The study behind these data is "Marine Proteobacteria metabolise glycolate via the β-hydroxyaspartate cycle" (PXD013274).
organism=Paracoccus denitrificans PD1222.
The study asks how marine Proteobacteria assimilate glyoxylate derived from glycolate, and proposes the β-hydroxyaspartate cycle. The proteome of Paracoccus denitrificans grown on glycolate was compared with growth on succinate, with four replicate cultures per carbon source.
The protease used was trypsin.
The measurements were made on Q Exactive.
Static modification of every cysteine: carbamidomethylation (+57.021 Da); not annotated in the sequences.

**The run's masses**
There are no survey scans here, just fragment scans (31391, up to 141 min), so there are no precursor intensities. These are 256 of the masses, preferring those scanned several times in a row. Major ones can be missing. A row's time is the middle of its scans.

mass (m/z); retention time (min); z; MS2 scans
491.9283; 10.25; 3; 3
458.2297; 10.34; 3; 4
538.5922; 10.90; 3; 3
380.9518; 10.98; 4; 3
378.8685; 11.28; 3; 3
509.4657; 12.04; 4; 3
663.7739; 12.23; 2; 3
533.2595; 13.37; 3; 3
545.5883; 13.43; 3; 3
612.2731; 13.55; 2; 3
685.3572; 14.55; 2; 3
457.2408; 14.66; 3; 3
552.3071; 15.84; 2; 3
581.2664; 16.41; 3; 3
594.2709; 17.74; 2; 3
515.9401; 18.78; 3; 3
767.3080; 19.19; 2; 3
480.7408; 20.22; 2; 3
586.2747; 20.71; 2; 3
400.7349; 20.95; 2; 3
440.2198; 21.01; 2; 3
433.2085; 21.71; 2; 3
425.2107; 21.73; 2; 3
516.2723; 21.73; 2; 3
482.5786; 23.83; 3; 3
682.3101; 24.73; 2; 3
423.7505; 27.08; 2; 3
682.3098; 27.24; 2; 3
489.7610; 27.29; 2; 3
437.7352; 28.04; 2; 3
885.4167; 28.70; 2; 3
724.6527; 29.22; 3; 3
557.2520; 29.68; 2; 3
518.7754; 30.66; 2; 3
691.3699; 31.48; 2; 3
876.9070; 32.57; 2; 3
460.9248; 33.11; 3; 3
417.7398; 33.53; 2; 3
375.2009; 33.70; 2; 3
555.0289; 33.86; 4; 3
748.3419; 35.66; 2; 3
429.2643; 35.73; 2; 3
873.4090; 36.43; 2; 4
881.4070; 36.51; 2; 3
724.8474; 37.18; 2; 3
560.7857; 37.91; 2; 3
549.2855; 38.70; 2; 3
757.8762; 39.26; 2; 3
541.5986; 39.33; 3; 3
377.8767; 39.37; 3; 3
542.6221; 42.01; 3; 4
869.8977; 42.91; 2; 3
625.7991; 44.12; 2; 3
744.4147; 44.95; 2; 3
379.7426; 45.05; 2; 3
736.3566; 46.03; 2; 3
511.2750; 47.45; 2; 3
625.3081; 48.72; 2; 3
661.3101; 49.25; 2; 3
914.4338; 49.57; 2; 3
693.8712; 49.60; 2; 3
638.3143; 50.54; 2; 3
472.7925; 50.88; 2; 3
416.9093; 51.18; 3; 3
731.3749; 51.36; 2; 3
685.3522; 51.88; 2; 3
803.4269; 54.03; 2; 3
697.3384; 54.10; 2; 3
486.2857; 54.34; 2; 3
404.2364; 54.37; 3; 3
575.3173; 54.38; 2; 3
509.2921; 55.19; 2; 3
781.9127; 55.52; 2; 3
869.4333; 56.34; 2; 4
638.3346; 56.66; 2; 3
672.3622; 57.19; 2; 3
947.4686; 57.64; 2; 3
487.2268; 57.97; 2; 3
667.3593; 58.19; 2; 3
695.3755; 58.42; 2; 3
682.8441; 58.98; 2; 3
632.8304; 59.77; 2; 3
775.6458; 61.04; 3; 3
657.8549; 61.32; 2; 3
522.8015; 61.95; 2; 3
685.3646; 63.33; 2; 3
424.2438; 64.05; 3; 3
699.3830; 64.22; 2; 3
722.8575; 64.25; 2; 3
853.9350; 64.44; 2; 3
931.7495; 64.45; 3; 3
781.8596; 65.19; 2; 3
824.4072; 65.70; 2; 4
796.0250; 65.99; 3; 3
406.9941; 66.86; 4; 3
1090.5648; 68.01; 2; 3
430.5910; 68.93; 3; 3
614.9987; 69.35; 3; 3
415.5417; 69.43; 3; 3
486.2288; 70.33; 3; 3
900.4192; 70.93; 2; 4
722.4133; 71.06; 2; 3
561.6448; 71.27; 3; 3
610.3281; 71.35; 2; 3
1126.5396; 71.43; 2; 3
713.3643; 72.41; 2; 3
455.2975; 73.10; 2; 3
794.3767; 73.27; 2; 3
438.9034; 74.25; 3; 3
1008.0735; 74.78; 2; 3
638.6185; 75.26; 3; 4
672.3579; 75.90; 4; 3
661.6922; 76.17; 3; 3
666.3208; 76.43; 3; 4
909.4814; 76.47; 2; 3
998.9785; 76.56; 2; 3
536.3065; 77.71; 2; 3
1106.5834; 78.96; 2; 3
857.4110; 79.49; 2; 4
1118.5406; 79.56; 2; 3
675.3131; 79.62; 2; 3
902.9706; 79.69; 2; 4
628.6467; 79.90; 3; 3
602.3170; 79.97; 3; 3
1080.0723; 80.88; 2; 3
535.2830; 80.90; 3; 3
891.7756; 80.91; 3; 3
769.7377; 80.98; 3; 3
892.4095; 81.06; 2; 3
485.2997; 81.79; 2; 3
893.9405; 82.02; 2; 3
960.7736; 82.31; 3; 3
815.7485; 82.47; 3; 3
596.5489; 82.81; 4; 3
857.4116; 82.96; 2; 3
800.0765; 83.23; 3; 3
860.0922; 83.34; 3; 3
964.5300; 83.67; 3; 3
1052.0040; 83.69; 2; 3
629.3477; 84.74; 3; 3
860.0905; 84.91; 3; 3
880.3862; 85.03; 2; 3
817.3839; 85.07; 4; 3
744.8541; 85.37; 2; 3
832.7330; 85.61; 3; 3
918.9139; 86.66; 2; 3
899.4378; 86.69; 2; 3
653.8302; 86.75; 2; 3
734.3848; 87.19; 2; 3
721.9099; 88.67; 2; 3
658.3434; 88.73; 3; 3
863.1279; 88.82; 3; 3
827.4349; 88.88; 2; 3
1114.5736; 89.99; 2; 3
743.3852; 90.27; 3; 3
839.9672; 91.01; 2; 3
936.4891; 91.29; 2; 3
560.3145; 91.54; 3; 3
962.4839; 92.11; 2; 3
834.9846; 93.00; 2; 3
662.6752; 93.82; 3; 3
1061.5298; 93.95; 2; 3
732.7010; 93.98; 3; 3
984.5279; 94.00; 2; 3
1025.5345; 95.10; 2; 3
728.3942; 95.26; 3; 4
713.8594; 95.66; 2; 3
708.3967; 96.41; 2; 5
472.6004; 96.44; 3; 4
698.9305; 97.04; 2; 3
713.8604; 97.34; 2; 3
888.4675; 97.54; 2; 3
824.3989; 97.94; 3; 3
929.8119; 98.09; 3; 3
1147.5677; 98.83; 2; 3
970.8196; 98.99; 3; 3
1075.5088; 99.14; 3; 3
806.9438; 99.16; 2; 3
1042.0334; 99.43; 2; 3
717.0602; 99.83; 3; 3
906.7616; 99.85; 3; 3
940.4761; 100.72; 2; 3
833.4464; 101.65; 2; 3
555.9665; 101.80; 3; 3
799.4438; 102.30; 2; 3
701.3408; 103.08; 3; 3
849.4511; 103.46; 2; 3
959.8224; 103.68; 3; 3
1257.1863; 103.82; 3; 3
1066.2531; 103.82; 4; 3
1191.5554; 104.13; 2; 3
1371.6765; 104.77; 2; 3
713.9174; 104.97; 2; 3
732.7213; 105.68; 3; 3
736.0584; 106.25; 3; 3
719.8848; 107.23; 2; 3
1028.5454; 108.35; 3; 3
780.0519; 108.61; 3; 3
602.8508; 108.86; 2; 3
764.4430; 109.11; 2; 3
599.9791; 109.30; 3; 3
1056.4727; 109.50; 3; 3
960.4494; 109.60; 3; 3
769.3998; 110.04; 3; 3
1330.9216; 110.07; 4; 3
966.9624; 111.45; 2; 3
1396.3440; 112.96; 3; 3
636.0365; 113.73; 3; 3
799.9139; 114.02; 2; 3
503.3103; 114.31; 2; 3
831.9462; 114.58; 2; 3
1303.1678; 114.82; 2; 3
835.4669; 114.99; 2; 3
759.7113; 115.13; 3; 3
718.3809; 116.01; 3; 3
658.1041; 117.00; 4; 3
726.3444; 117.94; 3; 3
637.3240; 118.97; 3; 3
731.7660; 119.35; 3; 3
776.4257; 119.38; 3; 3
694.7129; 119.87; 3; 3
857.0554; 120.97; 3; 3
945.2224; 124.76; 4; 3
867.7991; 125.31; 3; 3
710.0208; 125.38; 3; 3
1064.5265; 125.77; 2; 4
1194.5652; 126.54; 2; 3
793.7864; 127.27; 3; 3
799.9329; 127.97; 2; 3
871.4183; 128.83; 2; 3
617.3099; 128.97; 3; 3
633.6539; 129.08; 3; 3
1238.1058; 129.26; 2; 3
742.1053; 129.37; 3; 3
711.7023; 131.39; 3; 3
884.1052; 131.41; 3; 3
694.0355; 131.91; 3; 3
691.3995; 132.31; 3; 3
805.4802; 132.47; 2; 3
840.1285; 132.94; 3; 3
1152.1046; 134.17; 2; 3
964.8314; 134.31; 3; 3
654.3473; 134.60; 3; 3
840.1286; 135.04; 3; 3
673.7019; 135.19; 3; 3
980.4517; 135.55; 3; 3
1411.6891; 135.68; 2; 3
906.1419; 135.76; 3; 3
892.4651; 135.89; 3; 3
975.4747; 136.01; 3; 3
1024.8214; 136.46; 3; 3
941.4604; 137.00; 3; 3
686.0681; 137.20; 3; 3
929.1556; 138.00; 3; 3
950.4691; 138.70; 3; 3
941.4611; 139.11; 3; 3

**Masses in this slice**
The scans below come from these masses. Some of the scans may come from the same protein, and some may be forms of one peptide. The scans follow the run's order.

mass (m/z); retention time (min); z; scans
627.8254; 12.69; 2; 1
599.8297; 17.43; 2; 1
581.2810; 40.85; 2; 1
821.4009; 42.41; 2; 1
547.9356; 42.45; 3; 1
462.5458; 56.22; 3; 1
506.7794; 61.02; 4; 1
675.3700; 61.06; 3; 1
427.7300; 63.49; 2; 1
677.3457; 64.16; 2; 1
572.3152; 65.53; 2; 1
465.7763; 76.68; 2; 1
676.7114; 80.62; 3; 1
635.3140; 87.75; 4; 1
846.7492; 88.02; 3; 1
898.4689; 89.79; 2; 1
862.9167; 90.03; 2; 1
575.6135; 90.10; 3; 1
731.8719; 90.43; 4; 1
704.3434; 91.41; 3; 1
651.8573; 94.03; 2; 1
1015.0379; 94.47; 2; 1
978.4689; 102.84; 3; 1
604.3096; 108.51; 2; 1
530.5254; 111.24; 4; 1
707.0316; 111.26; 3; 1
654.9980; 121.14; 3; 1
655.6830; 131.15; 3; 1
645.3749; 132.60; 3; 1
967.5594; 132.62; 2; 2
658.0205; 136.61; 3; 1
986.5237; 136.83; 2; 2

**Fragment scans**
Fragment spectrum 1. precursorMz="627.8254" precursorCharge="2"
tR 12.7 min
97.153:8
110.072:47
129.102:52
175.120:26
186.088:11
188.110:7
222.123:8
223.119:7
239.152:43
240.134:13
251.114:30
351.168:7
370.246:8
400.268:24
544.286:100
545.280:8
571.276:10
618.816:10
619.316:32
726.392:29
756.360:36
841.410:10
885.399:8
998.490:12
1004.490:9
Peaks accounted for: 175.120 [y1 +R], 544.286 [y5], 756.360 [y7 +PD], 885.399 [y8 +E], 998.490 [y9 +I], 370.246 [b3 +QKI], 239.152 [b2-H2O], 240.134 [b2-NH3], 618.816 [parent-H2O^2], 619.316 [parent-NH3^2], 186.088 [internal NA]
Possible sequences:
1. QKIEPDPSNAR (99%)
From: Two component transcriptional regulator, winged helix family (Pden_2374, A1B4M0)

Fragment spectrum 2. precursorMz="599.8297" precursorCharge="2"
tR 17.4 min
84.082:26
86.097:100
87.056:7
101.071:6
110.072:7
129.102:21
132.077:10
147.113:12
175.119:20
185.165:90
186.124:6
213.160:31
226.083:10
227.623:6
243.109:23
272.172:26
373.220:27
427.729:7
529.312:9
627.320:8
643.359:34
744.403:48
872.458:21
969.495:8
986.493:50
Peaks accounted for: 175.119 [y1 +R], 272.172 [y2 +P], 373.220 [y3 +T], 529.312 [y5 +GV], 643.359 [y6 +N], 744.403 [y7 +T], 872.458 [y8 +Q], 986.493 [y9 +N], 213.160 [b2 +IV], 427.729 [y8-H2O^2], 185.165 [a2], 243.109 [internal NQ], 86.097 [immonium L/I], 87.056 [immonium N], 101.071 [immonium Q]
Possible sequences:
1. IVNQTNGVTPR (99%)
From: Alpha-1,4 glucan phosphorylase (Pden_4429, A1BAE9)

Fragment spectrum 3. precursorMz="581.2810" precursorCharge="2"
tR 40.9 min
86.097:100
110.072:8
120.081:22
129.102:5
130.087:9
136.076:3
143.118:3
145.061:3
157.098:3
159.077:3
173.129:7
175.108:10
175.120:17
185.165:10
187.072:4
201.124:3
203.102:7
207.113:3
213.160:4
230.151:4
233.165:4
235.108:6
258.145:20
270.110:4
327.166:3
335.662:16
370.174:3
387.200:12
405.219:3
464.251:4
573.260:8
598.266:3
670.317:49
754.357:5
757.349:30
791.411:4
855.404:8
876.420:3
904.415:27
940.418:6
Peaks accounted for: 175.120 [y1 +R], 387.200 [y3 +PD], 573.260 [y5 +GE], 670.317 [y6 +P], 335.662 [y6^2], 757.349 [y7 +S], 904.415 [y8 +F], 145.061 [b2 +SG], 258.145 [b3 +I], 370.174 [y3-NH3], 230.151 [a3], 159.077 [internal GE-CO], 187.072 [internal GE], 207.113 [internal FS-CO], 235.108 [internal FS], 86.097 [immonium L/I], 120.081 [immonium F]
Possible sequences:
1. SGIFSPGEPDR (99%)
From: Alpha-1,4 glucan phosphorylase (Pden_4429, A1BAE9)

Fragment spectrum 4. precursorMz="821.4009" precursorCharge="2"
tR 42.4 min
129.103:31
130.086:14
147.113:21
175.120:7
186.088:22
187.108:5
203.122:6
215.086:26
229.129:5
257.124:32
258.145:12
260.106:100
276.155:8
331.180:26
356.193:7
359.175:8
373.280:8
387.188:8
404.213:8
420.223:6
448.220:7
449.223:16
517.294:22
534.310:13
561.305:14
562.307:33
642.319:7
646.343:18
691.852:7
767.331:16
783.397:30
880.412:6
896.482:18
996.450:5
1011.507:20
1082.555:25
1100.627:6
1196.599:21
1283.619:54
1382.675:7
Peaks accounted for: 147.113 [y1 +K], 276.155 [y2 +E], 404.213 [y3 +Q], 517.294 [y4 +L], 646.343 [y5 +E], 783.397 [y6 +H], 896.482 [y7 +L], 1011.507 [y8 +D], 1082.555 [y9 +A], 1196.599 [y10 +N], 1283.619 [y11 +S], 642.319 [y11^2], 1382.675 [y12 +V], 691.852 [y12^2], 260.106 [b3 +AGM], 359.175 [b4 +V], 996.450 [b10], 129.103 [y1-H2O], 130.086 [y1-NH3], 258.145 [y2-H2O], 387.188 [y3-NH3], 331.180 [a4], 186.088 [internal NA], 187.108 [internal VS]
Possible sequences:
1. AGMVSNADLHELQEK (99%)
From: Putative transcriptional regulator, IclR family (Pden_3231, A1B718)

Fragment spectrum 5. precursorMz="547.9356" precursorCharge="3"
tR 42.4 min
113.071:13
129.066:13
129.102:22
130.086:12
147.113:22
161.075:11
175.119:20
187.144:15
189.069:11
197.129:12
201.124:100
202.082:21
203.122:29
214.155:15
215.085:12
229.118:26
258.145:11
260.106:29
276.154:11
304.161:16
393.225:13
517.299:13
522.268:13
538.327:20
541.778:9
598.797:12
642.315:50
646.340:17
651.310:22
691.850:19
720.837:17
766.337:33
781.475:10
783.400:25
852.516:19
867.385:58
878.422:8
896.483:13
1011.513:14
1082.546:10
The same neutral mass as scan 4, in a different charge state and at about the same time. Recurring here: scan 4's y4, y5, y6, y7, y8, y9, y11^2 and y12^2.
Peaks accounted for: 147.113 [y1 +K], 276.154 [y2 +E], 517.299 [y4 +LQ], 646.340 [y5 +E], 783.400 [y6 +H], 896.483 [y7 +L], 1011.513 [y8 +D], 1082.546 [y9 +A], 541.778 [y9^2], 598.797 [y10^2 +N], 642.315 [y11^2 +S], 691.850 [y12^2 +V], 129.066 [b2 +AG], 260.106 [b3 +M], 129.102 [y1-H2O], 130.086 [y1-NH3], 258.145 [y2-H2O]
Possible sequences:
1. AGMVSNADLHELQEK (99%)
From: Putative transcriptional regulator, IclR family (Pden_3231, A1B718)
Looks chimeric with: DLTDEEAFR (2+), giving 175.119 [y1], 229.118 [b2], 393.225 [y3], 522.268 [y4], 651.310 [y5], 766.337 [y6], 867.385 [y7]

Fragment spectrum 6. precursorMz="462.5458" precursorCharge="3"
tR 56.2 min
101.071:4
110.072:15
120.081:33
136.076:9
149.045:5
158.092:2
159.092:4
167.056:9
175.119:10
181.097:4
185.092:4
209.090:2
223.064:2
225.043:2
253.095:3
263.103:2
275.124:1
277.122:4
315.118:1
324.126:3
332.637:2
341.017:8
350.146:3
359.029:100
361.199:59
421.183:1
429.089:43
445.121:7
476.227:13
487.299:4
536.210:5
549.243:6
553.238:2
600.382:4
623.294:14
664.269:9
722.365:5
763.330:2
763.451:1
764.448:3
Peaks accounted for: 175.119 [y1 +R], 361.199 [y2 +W], 476.227 [y3 +D], 623.294 [y4 +F], 722.365 [y5 +V], 536.210 [b5], 664.269 [b6 +Q], 332.637 [b6^2], 763.330 [b7 +V], 158.092 [y1-NH3], 324.126 [b6-NH3^2], 185.092 [a2], 253.095 [internal DH], 263.103 [internal FD], 350.146 [internal PDH], 421.183 [internal PDHA], 549.243 [internal PDHAQ], 101.071 [immonium Q], 110.072 [immonium H], 120.081 [immonium F], 159.092 [immonium W]
Possible sequences:
1. DPDHAQVFDWR (99%)
From: Alpha-1,4 glucan phosphorylase (Pden_4429, A1BAE9)

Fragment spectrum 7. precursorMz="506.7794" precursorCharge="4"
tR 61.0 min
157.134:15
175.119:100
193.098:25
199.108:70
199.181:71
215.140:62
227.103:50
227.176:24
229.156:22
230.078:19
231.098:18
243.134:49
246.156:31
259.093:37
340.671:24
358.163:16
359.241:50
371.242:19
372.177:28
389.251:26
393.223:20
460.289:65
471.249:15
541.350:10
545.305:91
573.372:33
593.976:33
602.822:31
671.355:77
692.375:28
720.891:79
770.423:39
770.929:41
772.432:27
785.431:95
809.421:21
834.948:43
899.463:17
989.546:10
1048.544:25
Peaks accounted for: 175.119 [y1 +R], 246.156 [y2 +A], 359.241 [y3 +L], 545.305 [y5 +GE], 692.375 [y6 +F], 1048.544 [y10], 602.822 [y11^2 +R], 671.355 [y12^2 +H], 720.891 [y13^2 +V], 770.423 [y14^2 +V], 834.948 [y15^2 +E], 899.463 [y16^2 +E], 227.176 [b2 +IL], 199.181 [a2], 215.140 [internal LE-CO], 231.098 [internal EE-CO], 243.134 [internal LE], 259.093 [internal EE], 358.163 [internal EEV], 372.177 [internal LEE], 471.249 [internal LEEV], 770.929 [y14^2 iso1]
Possible sequences:
1. ILEEVVHRPGTTFGELAR (99%)
From: Putative transcriptional regulator, IclR family (Pden_3231, A1B718)

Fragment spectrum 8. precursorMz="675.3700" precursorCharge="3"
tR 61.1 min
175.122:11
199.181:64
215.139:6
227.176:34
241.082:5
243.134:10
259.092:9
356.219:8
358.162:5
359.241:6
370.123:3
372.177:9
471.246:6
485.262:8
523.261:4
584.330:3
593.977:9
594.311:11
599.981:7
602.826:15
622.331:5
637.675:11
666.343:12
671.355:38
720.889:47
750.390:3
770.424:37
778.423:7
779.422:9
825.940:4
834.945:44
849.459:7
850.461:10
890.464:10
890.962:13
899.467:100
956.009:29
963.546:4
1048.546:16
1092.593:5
The same neutral mass as scan 7, at another charge and at about the same time. Shared peaks include scan 7's y3, y10, y11^2, y12^2, y13^2, y14^2, y15^2 and y16^2.
Peaks accounted for: 175.122 [y1 +R], 359.241 [y3 +LA], 1048.546 [y10], 602.826 [y11^2 +R], 671.355 [y12^2 +H], 720.889 [y13^2 +V], 770.424 [y14^2 +V], 834.945 [y15^2 +E], 899.467 [y16^2 +E], 599.981 [y16^3], 956.009 [y17^2 +L], 637.675 [y17^3], 227.176 [b2 +IL], 356.219 [b3 +E], 485.262 [b4 +E], 584.330 [b5 +V], 594.311 [y11-NH3^2], 825.940 [y15-H2O^2], 890.464 [y16-H2O^2], 890.962 [y16-NH3^2], 199.181 [a2], 215.139 [internal LE-CO], 241.082 [internal EE-H2O], 243.134 [internal LE], 259.092 [internal EE], 358.162 [internal EEV], 372.177 [internal LEE], 471.246 [internal LEEV]
Possible sequences:
1. ILEEVVHRPGTTFGELAR (99%)
From: Putative transcriptional regulator, IclR family (Pden_3231, A1B718)

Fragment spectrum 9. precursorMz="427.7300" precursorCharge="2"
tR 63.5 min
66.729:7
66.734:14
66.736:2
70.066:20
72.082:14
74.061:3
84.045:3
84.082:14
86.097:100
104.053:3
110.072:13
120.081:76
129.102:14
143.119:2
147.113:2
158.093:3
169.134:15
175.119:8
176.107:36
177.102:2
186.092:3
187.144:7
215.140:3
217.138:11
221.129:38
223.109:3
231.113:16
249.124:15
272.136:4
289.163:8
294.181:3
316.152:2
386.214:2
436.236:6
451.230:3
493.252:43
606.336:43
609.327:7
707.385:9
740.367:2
Peaks accounted for: 175.119 [y1 +R], 289.163 [y3 +GG], 436.236 [y4 +F], 493.252 [y5 +G], 606.336 [y6 +L], 707.385 [y7 +T], 249.124 [b2 +FT], 158.093 [y1-NH3], 272.136 [y3-NH3], 231.113 [b2-H2O], 221.129 [a2], 187.144 [internal TL-CO], 215.140 [internal TL], 74.061 [immonium T], 86.097 [immonium L/I], 120.081 [immonium F]
Possible sequences:
1. FTLGFGGR (99%)
From: Alpha-1,4 glucan phosphorylase (Pden_4429, A1BAE9)

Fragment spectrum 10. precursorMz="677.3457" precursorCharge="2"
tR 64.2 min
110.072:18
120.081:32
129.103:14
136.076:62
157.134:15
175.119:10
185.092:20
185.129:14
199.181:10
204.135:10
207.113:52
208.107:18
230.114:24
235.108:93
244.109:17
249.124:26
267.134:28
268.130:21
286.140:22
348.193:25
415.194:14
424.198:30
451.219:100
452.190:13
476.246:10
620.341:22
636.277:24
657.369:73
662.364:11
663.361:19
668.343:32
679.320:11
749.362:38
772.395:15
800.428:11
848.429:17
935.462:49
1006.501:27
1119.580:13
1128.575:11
Peaks accounted for: 204.135 [y2 +GK], 476.246 [y5 +NSA], 636.277 [y6 +C], 749.362 [y7 +L], 848.429 [y8 +V], 935.462 [y9 +S], 1006.501 [y10 +A], 1119.580 [y11 +L], 235.108 [b2 +YA], 348.193 [b3 +L], 129.103 [y1-H2O], 207.113 [a2], 668.343 [parent-H2O^2], 157.134 [internal AL-CO], 185.129 [internal AL], 136.076 [immonium Y]
Possible sequences:
1. YALASVLCNSAGK (99%)
From: Putative transcriptional regulator, IclR family (Pden_3231, A1B718)

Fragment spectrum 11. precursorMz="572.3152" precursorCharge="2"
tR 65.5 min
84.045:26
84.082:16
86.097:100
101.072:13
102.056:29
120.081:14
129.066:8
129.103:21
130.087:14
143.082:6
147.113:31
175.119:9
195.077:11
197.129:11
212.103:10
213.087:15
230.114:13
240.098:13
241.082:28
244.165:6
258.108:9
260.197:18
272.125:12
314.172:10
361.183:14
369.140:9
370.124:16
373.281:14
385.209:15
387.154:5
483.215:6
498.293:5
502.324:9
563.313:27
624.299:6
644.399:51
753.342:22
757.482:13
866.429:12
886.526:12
Peaks accounted for: 147.113 [y1 +K], 260.197 [y2 +L], 373.281 [y3 +L], 502.324 [y4 +E], 644.399 [y6 +AA], 757.482 [y7 +I], 886.526 [y8 +E], 258.108 [b2 +QE], 387.154 [b3 +E], 129.103 [y1-H2O], 130.087 [y1-NH3], 240.098 [b2-H2O], 241.082 [b2-NH3], 369.140 [b3-H2O], 370.124 [b3-NH3], 624.299 [b6-H2O], 753.342 [b7-H2O], 866.429 [b8-H2O], 101.072 [a1], 230.114 [a2], 563.313 [parent-H2O^2], 143.082 [internal AA], 272.125 [internal AAE], 314.172 [internal EIA], 385.209 [internal EIAA], 84.045 [immonium E-H2O], 84.082 [immonium K-NH3], 86.097 [immonium L/I], 102.056 [immonium E]
Possible sequences:
1. QEEIAAELLK (99%)
From: Putative transcriptional regulator, IclR family (Pden_3231, A1B718)

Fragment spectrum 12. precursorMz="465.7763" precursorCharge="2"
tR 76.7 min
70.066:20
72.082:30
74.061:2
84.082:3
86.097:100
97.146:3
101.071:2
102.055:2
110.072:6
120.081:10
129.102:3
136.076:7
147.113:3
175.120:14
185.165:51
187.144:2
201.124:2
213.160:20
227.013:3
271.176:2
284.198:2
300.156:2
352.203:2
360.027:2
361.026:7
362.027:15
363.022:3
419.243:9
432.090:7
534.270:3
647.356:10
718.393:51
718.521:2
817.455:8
Peaks accounted for: 175.120 [y1 +R], 419.243 [y3 +ML], 534.270 [y4 +D], 647.356 [y5 +L], 718.393 [y6 +A], 817.455 [y7 +V], 213.160 [b2 +IV], 284.198 [b3 +A], 271.176 [y2-NH3], 185.165 [a2], 300.156 [internal ALD], 72.082 [immonium V], 86.097 [immonium L/I]
Possible sequences:
1. IVALDMLR (99%)
From: OpgC domain-containing protein (Pden_1316, A1B1M7)

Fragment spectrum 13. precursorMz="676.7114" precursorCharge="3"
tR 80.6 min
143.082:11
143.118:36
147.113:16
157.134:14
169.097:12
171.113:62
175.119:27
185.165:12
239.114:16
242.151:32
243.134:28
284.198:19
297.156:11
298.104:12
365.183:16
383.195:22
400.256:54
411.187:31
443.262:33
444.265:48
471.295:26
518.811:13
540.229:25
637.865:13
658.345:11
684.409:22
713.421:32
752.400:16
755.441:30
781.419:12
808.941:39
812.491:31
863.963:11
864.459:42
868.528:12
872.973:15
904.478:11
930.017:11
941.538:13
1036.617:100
Peaks accounted for: 175.119 [y1 +R], 684.409 [y6], 755.441 [y7 +A], 868.528 [y8 +I], 1036.617 [y10 +PA], 518.811 [y10^2], 637.865 [y12^2 +TH], 752.400 [y14^2 +ND], 808.941 [y15^2 +L], 872.973 [y16^2 +Q], 171.113 [b2 +VA], 284.198 [b3 +I], 863.963 [y16-H2O^2], 864.459 [y16-NH3^2], 143.118 [a2], 169.097 [internal PA], 239.114 [internal TH], 242.151 [internal IQ], 243.134 [internal EL]
Possible sequences:
1. VAIQLNDTHPAIAGPELLR (99%)
From: Alpha-1,4 glucan phosphorylase (Pden_4429, A1BAE9)

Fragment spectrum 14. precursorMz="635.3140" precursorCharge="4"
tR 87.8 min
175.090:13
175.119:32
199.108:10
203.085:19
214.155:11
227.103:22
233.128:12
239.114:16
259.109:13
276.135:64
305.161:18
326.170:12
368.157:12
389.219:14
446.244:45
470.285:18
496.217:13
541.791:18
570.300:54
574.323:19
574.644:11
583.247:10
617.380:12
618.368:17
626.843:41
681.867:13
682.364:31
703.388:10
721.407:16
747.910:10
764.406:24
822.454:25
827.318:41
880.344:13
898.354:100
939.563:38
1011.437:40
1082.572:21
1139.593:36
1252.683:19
Peaks accounted for: 446.244 [y4], 721.407 [y6 +FK], 822.454 [y7 +T], 1082.572 [y9 +PY], 541.791 [y9^2], 1139.593 [y10 +G], 570.300 [y10^2], 1252.683 [y11 +L], 626.843 [y11^2], 764.406 [y13^2 +FQ], 239.114 [b2 +TH], 368.157 [b3 +E], 496.217 [b4 +Q], 583.247 [b5 +S], 827.318 [b7 +ED], 898.354 [b8 +A], 1011.437 [b9 +I], 681.867 [y12-H2O^2], 682.364 [y12-NH3^2], 880.344 [b8-H2O], 175.090 [internal AM-CO], 203.085 [internal AM], 276.135 [internal FQ], 389.219 [internal IFQ]
Possible sequences:
1. THEQSEDAIFQLGPYTFKPAMK (99%)
From: Two component transcriptional regulator, winged helix family (Pden_2374, A1B4M0)

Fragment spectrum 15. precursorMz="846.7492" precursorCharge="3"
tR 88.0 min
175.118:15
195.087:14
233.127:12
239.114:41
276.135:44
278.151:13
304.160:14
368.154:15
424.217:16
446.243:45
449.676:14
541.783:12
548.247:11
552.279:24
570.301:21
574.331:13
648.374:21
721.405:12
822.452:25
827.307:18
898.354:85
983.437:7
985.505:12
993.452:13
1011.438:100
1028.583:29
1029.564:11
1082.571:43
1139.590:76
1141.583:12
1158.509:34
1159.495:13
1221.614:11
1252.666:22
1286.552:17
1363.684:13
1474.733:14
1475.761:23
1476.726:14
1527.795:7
Same neutral mass as scan 14, in a different charge state and at about the same time. The peaks in common include scan 14's y4, y6, y7, y9, y9^2, y10, y10^2 and y11.
Peaks accounted for: 278.151 [y2 +MK], 446.243 [y4 +PA], 574.331 [y5 +K], 721.405 [y6 +F], 822.452 [y7 +T], 985.505 [y8 +Y], 1082.571 [y9 +P], 541.783 [y9^2], 1139.590 [y10 +G], 570.301 [y10^2], 1252.666 [y11 +L], 1527.795 [y13 +FQ], 239.114 [b2 +TH], 368.154 [b3 +E], 827.307 [b7], 898.354 [b8 +A], 449.676 [b8^2], 1011.438 [b9 +I], 1158.509 [b10 +F], 1286.552 [b11 +Q], 1363.684 [y12-NH3], 1141.583 [y20-H2O^2], 983.437 [a9], 276.135 [internal FQ]
Possible sequences:
1. THEQSEDAIFQLGPYTFKPAMK (99%)
From: Two component transcriptional regulator, winged helix family (Pden_2374, A1B4M0)

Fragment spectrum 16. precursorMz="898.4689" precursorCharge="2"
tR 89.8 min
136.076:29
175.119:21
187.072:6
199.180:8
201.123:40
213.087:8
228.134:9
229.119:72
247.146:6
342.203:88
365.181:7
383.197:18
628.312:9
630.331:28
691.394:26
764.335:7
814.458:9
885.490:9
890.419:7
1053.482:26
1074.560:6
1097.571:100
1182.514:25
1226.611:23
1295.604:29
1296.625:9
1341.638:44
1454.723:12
Peaks accounted for: 175.119 [y1 +R], 630.331 [y7], 814.458 [y9 +AL], 885.490 [y10 +A], 1097.571 [y12 +PD], 1226.611 [y13 +E], 1341.638 [y14 +D], 1454.723 [y15 +L], 229.119 [b2 +DL], 342.203 [b3 +L], 201.123 [a2], 187.072 [internal DA], 213.087 [internal PD], 228.134 [internal GGL]
Possible sequences:
1. DLLLDEPDAALGNGGLGR (90%)
From: Alpha-1,4 glucan phosphorylase (Pden_4429, A1BAE9)

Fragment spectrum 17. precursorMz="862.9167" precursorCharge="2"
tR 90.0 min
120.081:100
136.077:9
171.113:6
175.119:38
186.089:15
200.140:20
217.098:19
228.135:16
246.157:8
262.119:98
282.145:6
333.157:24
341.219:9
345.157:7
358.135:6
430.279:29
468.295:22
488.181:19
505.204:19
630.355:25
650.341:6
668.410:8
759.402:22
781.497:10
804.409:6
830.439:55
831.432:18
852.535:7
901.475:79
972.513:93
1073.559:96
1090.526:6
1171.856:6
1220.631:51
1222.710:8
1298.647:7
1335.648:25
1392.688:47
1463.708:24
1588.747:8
Peaks accounted for: 175.119 [y1 +R], 246.157 [y2 +A], 430.279 [y4 +AL], 630.355 [y6 +AE], 759.402 [y7 +E], 830.439 [y8 +A], 901.475 [y9 +A], 972.513 [y10 +A], 1073.559 [y11 +T], 1220.631 [y12 +F], 1335.648 [y13 +D], 1392.688 [y14 +G], 1463.708 [y15 +A], 262.119 [b2 +FN], 333.157 [b3 +A], 505.204 [b5 +GD], 488.181 [b5-NH3], 186.089 [internal NA], 358.135 [internal NAGD], 120.081 [immonium F]
Possible sequences:
1. FNAGDFTAAAEAEALAR (99%)
From: Alpha-1,4 glucan phosphorylase (Pden_4429, A1BAE9)

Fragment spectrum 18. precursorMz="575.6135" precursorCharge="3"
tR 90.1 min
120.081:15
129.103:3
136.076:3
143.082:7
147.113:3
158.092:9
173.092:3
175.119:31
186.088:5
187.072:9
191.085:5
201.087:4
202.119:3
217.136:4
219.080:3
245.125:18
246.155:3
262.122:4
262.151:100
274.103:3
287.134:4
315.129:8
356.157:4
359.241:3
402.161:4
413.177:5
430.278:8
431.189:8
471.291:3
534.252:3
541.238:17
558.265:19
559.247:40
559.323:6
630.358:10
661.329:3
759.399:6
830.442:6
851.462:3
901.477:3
The same neutral mass as scan 17, at another charge and at about the same time. Shared peaks include that scan's b2, y1, y2, y4, y6, y7, y8 and y9.
Peaks accounted for: 175.119 [y1 +R], 246.155 [y2 +A], 359.241 [y3 +L], 430.278 [y4 +A], 559.323 [y5 +E], 630.358 [y6 +A], 759.399 [y7 +E], 830.442 [y8 +A], 901.477 [y9 +A], 262.122 [b2 +FN], 158.092 [y1-NH3], 120.081 [immonium F]
Possible sequences:
1. FNAGDFTAAAEAEALAR (99%)
From: Alpha-1,4 glucan phosphorylase (Pden_4429, A1BAE9)

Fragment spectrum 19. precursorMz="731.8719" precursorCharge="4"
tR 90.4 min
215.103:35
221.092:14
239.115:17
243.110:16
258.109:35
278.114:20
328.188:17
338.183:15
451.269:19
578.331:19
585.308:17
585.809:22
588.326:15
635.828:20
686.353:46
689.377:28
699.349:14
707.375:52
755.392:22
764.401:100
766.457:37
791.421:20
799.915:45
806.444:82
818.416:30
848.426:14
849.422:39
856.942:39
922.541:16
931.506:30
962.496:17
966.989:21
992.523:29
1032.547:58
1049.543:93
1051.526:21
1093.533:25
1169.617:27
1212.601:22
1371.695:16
Peaks accounted for: 338.183 [y2 +YR], 451.269 [y3 +I], 588.326 [y4 +H], 689.377 [y5 +T], 818.416 [y6 +E], 931.506 [y7 +L], 1032.547 [y8 +T], 1169.617 [y9 +H], 585.308 [y9^2], 635.828 [y10^2 +T], 1371.695 [y11 +T], 686.353 [y11^2], 764.401 [y13^2 +GV], 799.915 [y14^2 +A], 856.942 [y15^2 +N], 966.989 [y17^2 +GY], 215.103 [b2 +DV], 328.188 [b3 +L], 578.331 [b5 +LH], 707.375 [b6 +E], 806.444 [b7 +V], 992.523 [b8 +W], 1049.543 [b9 +G], 1212.601 [b10 +Y], 699.349 [b12^2 +NA], 755.392 [y13-H2O^2], 848.426 [y15-NH3^2], 221.092 [internal GY], 239.115 [internal TH], 243.110 [internal NAG], 278.114 [internal YN], 585.809 [y9^2 iso1]
Possible sequences:
1. DVLLHEVWGYNAGVTTHTLETHIYR (99%)
From: Two component transcriptional regulator, winged helix family (Pden_2374, A1B4M0)

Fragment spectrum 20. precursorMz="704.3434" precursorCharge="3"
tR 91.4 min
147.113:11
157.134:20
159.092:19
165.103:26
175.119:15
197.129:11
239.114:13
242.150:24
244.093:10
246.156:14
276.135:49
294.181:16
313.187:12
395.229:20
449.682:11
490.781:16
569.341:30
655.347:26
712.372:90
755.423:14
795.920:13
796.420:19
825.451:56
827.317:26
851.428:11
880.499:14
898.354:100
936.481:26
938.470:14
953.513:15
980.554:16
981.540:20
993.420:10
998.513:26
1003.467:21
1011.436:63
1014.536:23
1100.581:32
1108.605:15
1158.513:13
Against scan 15, this peptide measures about 427.22 Da lighter. Shared peaks include that scan's b2, b7, b8, b8^2, b9 and b10. Moved by the same mass: scan 15's y5 to 147.113 (y1 here), y6 to 294.181 (y2 here), y7 to 395.229 (y3 here), y9 to 655.347 (y5 here), y10 to 712.372 (y6 here).
Peaks accounted for: 147.113 [y1 +K], 294.181 [y2 +F], 395.229 [y3 +T], 655.347 [y5 +PY], 712.372 [y6 +G], 825.451 [y7 +L], 953.513 [y8 +Q], 1100.581 [y9 +F], 239.114 [b2 +TH], 827.317 [b7], 898.354 [b8 +A], 449.682 [b8^2], 1011.436 [b9 +I], 1158.513 [b10 +F], 936.481 [y8-NH3], 993.420 [b9-H2O], 242.150 [internal QL], 276.135 [internal FQ]
Possible sequences:
1. THEQSEDAIFQLGPYTFK (99%)
From: Two component transcriptional regulator, winged helix family (Pden_2374, A1B4M0)

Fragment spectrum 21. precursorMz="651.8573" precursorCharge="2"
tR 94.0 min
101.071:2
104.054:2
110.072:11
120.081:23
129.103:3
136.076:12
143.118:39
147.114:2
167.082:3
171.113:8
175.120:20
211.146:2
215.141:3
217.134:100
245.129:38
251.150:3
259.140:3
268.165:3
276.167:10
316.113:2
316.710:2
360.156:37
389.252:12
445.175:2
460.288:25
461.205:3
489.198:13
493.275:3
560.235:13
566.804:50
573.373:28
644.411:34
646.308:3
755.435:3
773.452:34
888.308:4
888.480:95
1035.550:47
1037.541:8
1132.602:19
Peaks accounted for: 175.120 [y1 +R], 276.167 [y2 +T], 389.252 [y3 +I], 460.288 [y4 +A], 573.373 [y5 +L], 644.411 [y6 +A], 773.452 [y7 +E], 888.480 [y8 +D], 1035.550 [y9 +F], 1132.602 [y10 +P], 566.804 [y10^2], 171.113 [b2 +GL], 268.165 [b3 +P], 259.140 [y2-NH3], 755.435 [y7-H2O], 143.118 [a2], 211.146 [internal LP], 215.141 [internal IT], 217.134 [internal PF-CO], 245.129 [internal PF], 316.113 [internal DEA], 360.156 [internal PFD], 489.198 [internal PFDE], 560.235 [internal PFDEA], 120.081 [immonium F]
Possible sequences:
1. GLPFDEALAITR (99%)
From: Alpha-1,4 glucan phosphorylase (Pden_4429, A1BAE9)

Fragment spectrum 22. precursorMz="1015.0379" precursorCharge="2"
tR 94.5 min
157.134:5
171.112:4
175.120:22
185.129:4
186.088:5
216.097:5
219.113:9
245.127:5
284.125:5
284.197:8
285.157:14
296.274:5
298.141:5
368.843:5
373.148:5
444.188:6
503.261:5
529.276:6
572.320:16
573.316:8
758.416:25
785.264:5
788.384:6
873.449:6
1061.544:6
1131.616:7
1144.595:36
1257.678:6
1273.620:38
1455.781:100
Peaks accounted for: 175.120 [y1 +R], 758.416 [y7], 873.449 [y8 +D], 1144.595 [y11 +GTL], 1257.678 [y12 +I], 1455.781 [y14 +PT], 219.113 [b2 +FA], 503.261 [b5 +LNG], 157.134 [internal AL-CO], 171.112 [internal IG], 185.129 [internal AL], 186.088 [internal AN], 285.157 [internal LNG]
Possible sequences:
1. FALNGAPTIGTLDGANVEIR (90%)
From: Alpha-1,4 glucan phosphorylase (Pden_4429, A1BAE9)

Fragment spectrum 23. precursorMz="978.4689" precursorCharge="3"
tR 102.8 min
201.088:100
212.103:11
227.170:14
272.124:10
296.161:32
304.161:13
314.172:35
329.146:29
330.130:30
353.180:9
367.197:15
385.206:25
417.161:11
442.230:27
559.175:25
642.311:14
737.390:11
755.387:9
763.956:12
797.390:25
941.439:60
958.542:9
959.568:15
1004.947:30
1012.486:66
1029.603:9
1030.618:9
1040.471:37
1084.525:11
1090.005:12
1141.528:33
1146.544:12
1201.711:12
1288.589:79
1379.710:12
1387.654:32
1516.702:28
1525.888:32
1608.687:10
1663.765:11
Peaks accounted for: 304.161 [y2 +ER], 797.390 [y7], 941.439 [y9 +GS], 1012.486 [y10 +A], 1141.528 [y11 +E], 1288.589 [y12 +F], 1387.654 [y13 +V], 1516.702 [y14 +E], 1663.765 [y15 +F], 1004.947 [y18^2 +TED], 1040.471 [y19^2 +A], 1090.005 [y20^2 +V], 1146.544 [y21^2 +L], 201.088 [b2 +EA], 314.172 [b3 +L], 385.206 [b4 +A], 642.311 [b6 +EQ], 755.387 [b7 +L], 296.161 [b3-H2O], 367.197 [b4-H2O], 737.390 [b7-H2O], 329.146 [internal AEQ], 417.161 [internal ATED], 442.230 [internal LAEQ]
Possible sequences:
1. EALAEQLVATEDFEVFEAGSGHEAVER (99%)
From: Two component transcriptional regulator, winged helix family (Pden_2374, A1B4M0)

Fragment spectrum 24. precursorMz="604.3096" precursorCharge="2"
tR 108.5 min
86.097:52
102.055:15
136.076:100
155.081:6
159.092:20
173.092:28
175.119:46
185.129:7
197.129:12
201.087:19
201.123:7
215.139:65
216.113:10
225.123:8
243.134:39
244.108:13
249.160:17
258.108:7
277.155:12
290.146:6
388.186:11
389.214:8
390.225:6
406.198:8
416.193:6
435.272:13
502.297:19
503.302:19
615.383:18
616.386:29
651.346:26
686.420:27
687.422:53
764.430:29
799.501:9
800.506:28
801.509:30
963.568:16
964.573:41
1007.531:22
Peaks accounted for: 175.119 [y1 +R], 435.272 [y3 +FL], 651.346 [y5 +TD], 764.430 [y6 +L], 1007.531 [y8 +GW], 201.087 [b2 +AE], 258.108 [b3 +G], 173.092 [a2], 86.097 [immonium L/I], 102.055 [immonium E], 159.092 [immonium W]
Possible sequences:
1. AEGWLTDFLR (99%)
From: Putative transcriptional regulator, IclR family (Pden_3231, A1B718)
Looks chimeric with: ELYLALLVDR (2+), giving 243.134 [b2], 290.146 [y2], 389.214 [y3], 406.198 [b3], 502.297 [y4], 615.383 [y5], 686.420 [y6], 799.501 [y7]

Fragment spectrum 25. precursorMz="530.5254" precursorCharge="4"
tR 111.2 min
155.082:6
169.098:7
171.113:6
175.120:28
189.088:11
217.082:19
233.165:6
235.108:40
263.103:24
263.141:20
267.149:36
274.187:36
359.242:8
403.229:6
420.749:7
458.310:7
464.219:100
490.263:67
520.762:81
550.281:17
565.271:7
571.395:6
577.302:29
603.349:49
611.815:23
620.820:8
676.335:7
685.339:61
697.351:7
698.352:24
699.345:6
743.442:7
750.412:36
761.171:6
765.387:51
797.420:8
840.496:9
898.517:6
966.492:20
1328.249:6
Peaks accounted for: 175.120 [y1 +R], 274.187 [y2 +V], 403.229 [y3 +E], 490.263 [y4 +S], 603.349 [y5 +L], 750.412 [y6 +F], 966.492 [y8 +SE], 464.219 [b8^2], 520.762 [b9^2 +L], 577.302 [b10^2 +I], 620.820 [b11^2 +S], 685.339 [b12^2 +E], 611.815 [b11-H2O^2], 676.335 [b12-H2O^2], 189.088 [internal ES-CO], 217.082 [internal ES]
Possible sequences:
1. RRPDAESDLISEFLSEVR (99%)
From: Putative transcriptional regulator, IclR family (Pden_3231, A1B718)
Looks chimeric with: AVELPALGPGDLVALR (3+), giving 171.113 [b2], 359.242 [y3], 458.310 [y4], 571.395 [y5], 743.442 [y7], 840.496 [y8]

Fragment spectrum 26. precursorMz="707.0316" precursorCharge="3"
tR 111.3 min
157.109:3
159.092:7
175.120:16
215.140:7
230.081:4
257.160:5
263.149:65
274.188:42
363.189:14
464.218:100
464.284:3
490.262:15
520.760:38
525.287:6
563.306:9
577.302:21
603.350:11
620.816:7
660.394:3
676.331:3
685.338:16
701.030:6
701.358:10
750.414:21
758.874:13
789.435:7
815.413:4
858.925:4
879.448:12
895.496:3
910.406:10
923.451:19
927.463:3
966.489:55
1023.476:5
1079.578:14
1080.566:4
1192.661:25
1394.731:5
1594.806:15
Same neutral mass as scan 25, at another charge and at about the same time. Shared peaks include that scan's b11^2, b12^2, y1, y2, y4, y5, y6 and y8.
Peaks accounted for: 175.120 [y1 +R], 274.188 [y2 +V], 490.262 [y4 +SE], 603.350 [y5 +L], 750.414 [y6 +F], 879.448 [y7 +E], 966.489 [y8 +S], 1079.578 [y9 +I], 1192.661 [y10 +L], 1394.731 [y12 +SD], 1594.806 [y14 +AE], 157.109 [b2^2 +RR], 525.287 [b4 +PD], 263.149 [b4^2], 363.189 [b6^2 +AE], 464.218 [b8^2 +SD], 520.760 [b9^2 +L], 577.302 [b10^2 +I], 620.816 [b11^2 +S], 685.338 [b12^2 +E], 758.874 [b13^2 +F], 815.413 [b14^2 +L], 858.925 [b15^2 +S], 923.451 [b16^2 +E], 257.160 [y2-NH3], 910.406 [b8-NH3], 1023.476 [b9-NH3], 676.331 [b12-H2O^2], 701.030 [parent-H2O^3], 701.358 [parent-NH3^3]
Possible sequences:
1. RRPDAESDLISEFLSEVR (99%)
From: Putative transcriptional regulator, IclR family (Pden_3231, A1B718)

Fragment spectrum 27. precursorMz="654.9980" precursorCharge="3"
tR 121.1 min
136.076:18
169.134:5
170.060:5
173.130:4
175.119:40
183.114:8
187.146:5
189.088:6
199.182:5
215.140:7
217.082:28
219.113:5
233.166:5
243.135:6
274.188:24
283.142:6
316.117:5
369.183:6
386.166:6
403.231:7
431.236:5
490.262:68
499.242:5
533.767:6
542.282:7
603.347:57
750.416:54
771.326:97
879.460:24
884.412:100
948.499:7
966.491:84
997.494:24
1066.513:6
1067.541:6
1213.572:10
Compared with scan 25, this peptide measures about 156.10 Da lighter. The peaks in common include that scan's y1, y2, y3, y4, y5, y6 and y8. Moved by the same mass, divided by the ion's charge: scan 25's b8^2 to 386.166 (b7^2 here).
Peaks accounted for: 175.119 [y1 +R], 274.188 [y2 +V], 403.231 [y3 +E], 490.262 [y4 +S], 603.347 [y5 +L], 750.416 [y6 +F], 879.460 [y7 +E], 966.491 [y8 +S], 771.326 [b7], 386.166 [b7^2], 884.412 [b8 +L], 997.494 [b9 +I], 1213.572 [b11 +SE], 1066.513 [b10-H2O], 533.767 [b10-H2O^2], 189.088 [internal ES-CO], 217.082 [internal ES], 316.117 [internal DAE]
Possible sequences:
1. RPDAESDLISEFLSEVR (99%)
From: Putative transcriptional regulator, IclR family (Pden_3231, A1B718)

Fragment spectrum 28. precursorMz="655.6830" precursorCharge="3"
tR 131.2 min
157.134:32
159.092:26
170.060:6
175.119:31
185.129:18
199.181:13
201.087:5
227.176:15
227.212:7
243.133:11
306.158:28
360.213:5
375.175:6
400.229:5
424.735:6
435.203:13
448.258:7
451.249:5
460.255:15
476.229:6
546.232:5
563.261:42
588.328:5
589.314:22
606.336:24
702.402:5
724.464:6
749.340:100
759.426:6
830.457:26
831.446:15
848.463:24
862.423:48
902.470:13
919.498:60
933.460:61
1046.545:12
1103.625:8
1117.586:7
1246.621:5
Peaks accounted for: 175.119 [y1 +R], 306.158 [y2 +M], 435.203 [y3 +E], 563.261 [y4 +Q], 749.340 [y5 +W], 375.175 [y5^2], 862.423 [y6 +L], 933.460 [y7 +A], 1046.545 [y8 +I], 1117.586 [y9 +A], 1246.621 [y10 +E], 606.336 [b5], 360.213 [b6^2 +L], 848.463 [b7 +E], 424.735 [b7^2], 919.498 [b8 +A], 460.255 [b8^2], 1103.625 [b10 +IA], 546.232 [y4-NH3], 476.229 [b4-NH3], 588.328 [b5-H2O], 589.314 [b5-NH3], 702.402 [b6-NH3], 831.446 [b7-NH3], 902.470 [b8-NH3], 451.249 [b8-H2O^2], 157.134 [internal AI-CO], 185.129 [internal AI], 199.181 [internal IL-CO], 201.087 [internal EA], 227.176 [internal IL], 243.133 [internal LE], 159.092 [immonium W]
Possible sequences:
1. QHLNILEAIALWQEMR (99%)
From: Alpha-1,4 glucan phosphorylase (Pden_4429, A1BAE9)

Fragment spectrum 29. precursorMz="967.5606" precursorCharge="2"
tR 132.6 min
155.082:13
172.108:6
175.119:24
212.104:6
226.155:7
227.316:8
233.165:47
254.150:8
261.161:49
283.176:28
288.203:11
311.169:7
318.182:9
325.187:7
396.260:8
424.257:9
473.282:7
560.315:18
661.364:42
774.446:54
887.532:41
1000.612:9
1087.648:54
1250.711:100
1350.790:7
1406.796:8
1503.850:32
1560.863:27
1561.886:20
Peaks accounted for: 175.119 [y1 +R], 288.203 [y2 +I], 473.282 [y4 +GQ], 560.315 [y5 +S], 661.364 [y6 +T], 774.446 [y7 +L], 887.532 [y8 +I], 1000.612 [y9 +L], 1087.648 [y10 +S], 1250.711 [y11 +Y], 1406.796 [y13 +GV], 1503.850 [y14 +P], 1560.863 [y15 +G], 261.161 [b2 +LF], 233.165 [a2], 155.082 [internal GP], 212.104 [internal GPG], 254.150 [internal PGV], 311.169 [internal GPGV], 318.182 [internal FLG], 325.187 [internal LGPG]
Possible sequences:
1. LFLGPGVYSLILTSGQIR (99%)
From: Putative transcriptional regulator, IclR family (Pden_3231, A1B718)

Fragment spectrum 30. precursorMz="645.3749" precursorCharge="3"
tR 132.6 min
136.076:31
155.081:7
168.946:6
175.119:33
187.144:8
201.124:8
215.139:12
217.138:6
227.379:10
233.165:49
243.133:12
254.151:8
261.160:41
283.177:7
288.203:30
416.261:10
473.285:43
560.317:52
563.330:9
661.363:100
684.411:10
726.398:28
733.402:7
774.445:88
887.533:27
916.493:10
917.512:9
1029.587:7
The same neutral mass as scan 29, in a different charge state and at about the same time. The peaks in common include scan 29's b2, y1, y2, y4, y5, y6, y7 and y8.
Peaks accounted for: 175.119 [y1 +R], 288.203 [y2 +I], 416.261 [y3 +Q], 473.285 [y4 +G], 560.317 [y5 +S], 661.363 [y6 +T], 774.445 [y7 +L], 887.533 [y8 +I], 261.160 [b2 +LF], 684.411 [b7], 916.493 [b9-H2O], 1029.587 [b10-H2O], 233.165 [a2], 155.081 [internal GP], 187.144 [internal LT-CO], 201.124 [internal SL], 215.139 [internal LT], 254.151 [internal PGV], 136.076 [immonium Y]
Possible sequences:
1. LFLGPGVYSLILTSGQIR (99%)
From: Putative transcriptional regulator, IclR family (Pden_3231, A1B718)

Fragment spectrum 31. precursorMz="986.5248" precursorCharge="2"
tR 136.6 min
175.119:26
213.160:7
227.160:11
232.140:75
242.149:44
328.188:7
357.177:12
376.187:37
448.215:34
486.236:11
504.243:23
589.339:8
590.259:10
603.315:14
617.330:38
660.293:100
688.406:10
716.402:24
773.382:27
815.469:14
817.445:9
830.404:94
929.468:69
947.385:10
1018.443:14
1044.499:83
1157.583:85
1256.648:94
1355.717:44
Peaks accounted for: 175.119 [y1 +R], 232.140 [y2 +G], 448.215 [y4 +TD], 660.293 [y6 +PD], 773.382 [y7 +L], 830.404 [y8 +G], 929.468 [y9 +V], 1044.499 [y10 +D], 1157.583 [y11 +L], 1256.648 [y12 +V], 1355.717 [y13 +V], 242.149 [b3 +GAI], 504.243 [b5 +FD], 617.330 [b6 +L], 716.402 [b7 +V], 815.469 [b8 +V], 486.236 [b5-H2O], 589.339 [a6], 688.406 [a7], 213.160 [internal LV], 328.188 [internal DLV], 376.187 [internal IFD]
Possible sequences:
1. GAIFDLVVLDVGLPDTDGR (99%)
From: Two component transcriptional regulator, winged helix family (Pden_2374, A1B4M0)

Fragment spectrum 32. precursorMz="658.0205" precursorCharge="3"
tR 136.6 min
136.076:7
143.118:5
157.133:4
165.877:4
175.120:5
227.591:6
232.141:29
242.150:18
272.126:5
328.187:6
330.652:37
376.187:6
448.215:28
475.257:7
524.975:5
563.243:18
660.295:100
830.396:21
Same neutral mass as scan 31, in a different charge state and at about the same time. Shared peaks include scan 31's b3, y1, y2, y4, y6 and y8.
Peaks accounted for: 175.120 [y1 +R], 232.141 [y2 +G], 448.215 [y4 +TD], 563.243 [y5 +D], 660.295 [y6 +P], 330.652 [y6^2], 830.396 [y8 +GL], 242.150 [b3 +GAI], 272.126 [internal DVG], 328.187 [internal DLV], 376.187 [internal IFD], 475.257 [internal FDLV]
Possible sequences:
1. GAIFDLVVLDVGLPDTDGR (90%)
From: Two component transcriptional regulator, winged helix family (Pden_2374, A1B4M0)

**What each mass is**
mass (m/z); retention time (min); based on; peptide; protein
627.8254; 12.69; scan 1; QKIEPDPSNAR; Two component transcriptional regulator, winged helix family (A1B4M0)
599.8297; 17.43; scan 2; IVNQTNGVTPR; Alpha-1,4 glucan phosphorylase (A1BAE9)
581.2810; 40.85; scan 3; SGIFSPGEPDR; Alpha-1,4 glucan phosphorylase (A1BAE9)
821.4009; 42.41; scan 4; AGMVSNADLHELQEK; Putative transcriptional regulator, IclR family (A1B718)
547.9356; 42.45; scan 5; AGMVSNADLHELQEK; Putative transcriptional regulator, IclR family (A1B718)
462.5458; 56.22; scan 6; DPDHAQVFDWR; Alpha-1,4 glucan phosphorylase (A1BAE9)
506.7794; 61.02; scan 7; ILEEVVHRPGTTFGELAR; Putative transcriptional regulator, IclR family (A1B718)
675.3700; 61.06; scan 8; ILEEVVHRPGTTFGELAR; Putative transcriptional regulator, IclR family (A1B718)
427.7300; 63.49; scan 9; FTLGFGGR; Alpha-1,4 glucan phosphorylase (A1BAE9)
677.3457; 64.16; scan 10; YALASVLCNSAGK; Putative transcriptional regulator, IclR family (A1B718)
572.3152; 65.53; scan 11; QEEIAAELLK; Putative transcriptional regulator, IclR family (A1B718)
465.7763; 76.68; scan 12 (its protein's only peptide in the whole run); IVALDMLR; OpgC domain-containing protein (A1B1M7) (rests on one peptide)
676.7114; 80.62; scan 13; VAIQLNDTHPAIAGPELLR; Alpha-1,4 glucan phosphorylase (A1BAE9)
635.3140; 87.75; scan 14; THEQSEDAIFQLGPYTFKPAMK; Two component transcriptional regulator, winged helix family (A1B4M0)
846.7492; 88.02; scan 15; THEQSEDAIFQLGPYTFKPAMK; Two component transcriptional regulator, winged helix family (A1B4M0)
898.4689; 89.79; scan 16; DLLLDEPDAALGNGGLGR; Alpha-1,4 glucan phosphorylase (A1BAE9)
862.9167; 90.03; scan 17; FNAGDFTAAAEAEALAR; Alpha-1,4 glucan phosphorylase (A1BAE9)
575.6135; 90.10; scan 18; FNAGDFTAAAEAEALAR; Alpha-1,4 glucan phosphorylase (A1BAE9)
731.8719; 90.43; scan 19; DVLLHEVWGYNAGVTTHTLETHIYR; Two component transcriptional regulator, winged helix family (A1B4M0)
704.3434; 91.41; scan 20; THEQSEDAIFQLGPYTFK; Two component transcriptional regulator, winged helix family (A1B4M0)
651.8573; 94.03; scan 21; GLPFDEALAITR; Alpha-1,4 glucan phosphorylase (A1BAE9)
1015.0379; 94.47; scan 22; FALNGAPTIGTLDGANVEIR; Alpha-1,4 glucan phosphorylase (A1BAE9)
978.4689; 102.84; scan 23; EALAEQLVATEDFEVFEAGSGHEAVER; Two component transcriptional regulator, winged helix family (A1B4M0)
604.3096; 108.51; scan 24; AEGWLTDFLR; Putative transcriptional regulator, IclR family (A1B718)
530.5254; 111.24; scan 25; RRPDAESDLISEFLSEVR; Putative transcriptional regulator, IclR family (A1B718)
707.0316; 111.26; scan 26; RRPDAESDLISEFLSEVR; Putative transcriptional regulator, IclR family (A1B718)
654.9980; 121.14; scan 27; RPDAESDLISEFLSEVR; Putative transcriptional regulator, IclR family (A1B718)
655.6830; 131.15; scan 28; QHLNILEAIALWQEMR; Alpha-1,4 glucan phosphorylase (A1BAE9)
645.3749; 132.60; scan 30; LFLGPGVYSLILTSGQIR; Putative transcriptional regulator, IclR family (A1B718)
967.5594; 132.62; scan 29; LFLGPGVYSLILTSGQIR; Putative transcriptional regulator, IclR family (A1B718)
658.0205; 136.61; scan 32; GAIFDLVVLDVGLPDTDGR; Two component transcriptional regulator, winged helix family (A1B4M0)
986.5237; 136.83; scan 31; GAIFDLVVLDVGLPDTDGR; Two component transcriptional regulator, winged helix family (A1B4M0)

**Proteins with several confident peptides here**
- Scans 1, 14, 15, 19, 20, 23, 31 and 32: 6 peptides of Two component transcriptional regulator, winged helix family (Pden_2374, A1B4M0). These scans cover residues 18-44, 47-65, 123-144, 178-202 and 205-215 of its 228 residues.
- Scans 2, 3, 6, 9, 13, 16, 17, 18, 21, 22 and 28: 10 peptides of Alpha-1,4 glucan phosphorylase (Pden_4429, A1BAE9). These scans cover residues 26-36, 105-122, 182-189, 241-257, 309-327, 334-345, 443-453, 540-555, 645-664 and 711-721 of its 798 residues.
- Scans 4, 5, 7, 8, 10, 11, 24, 25, 26, 27, 29 and 30: 8 peptides of Putative transcriptional regulator, IclR family (Pden_3231, A1B718). These scans cover residues 49-66, 99-131, 184-211, 229-241 and 259-268 of its 284 residues.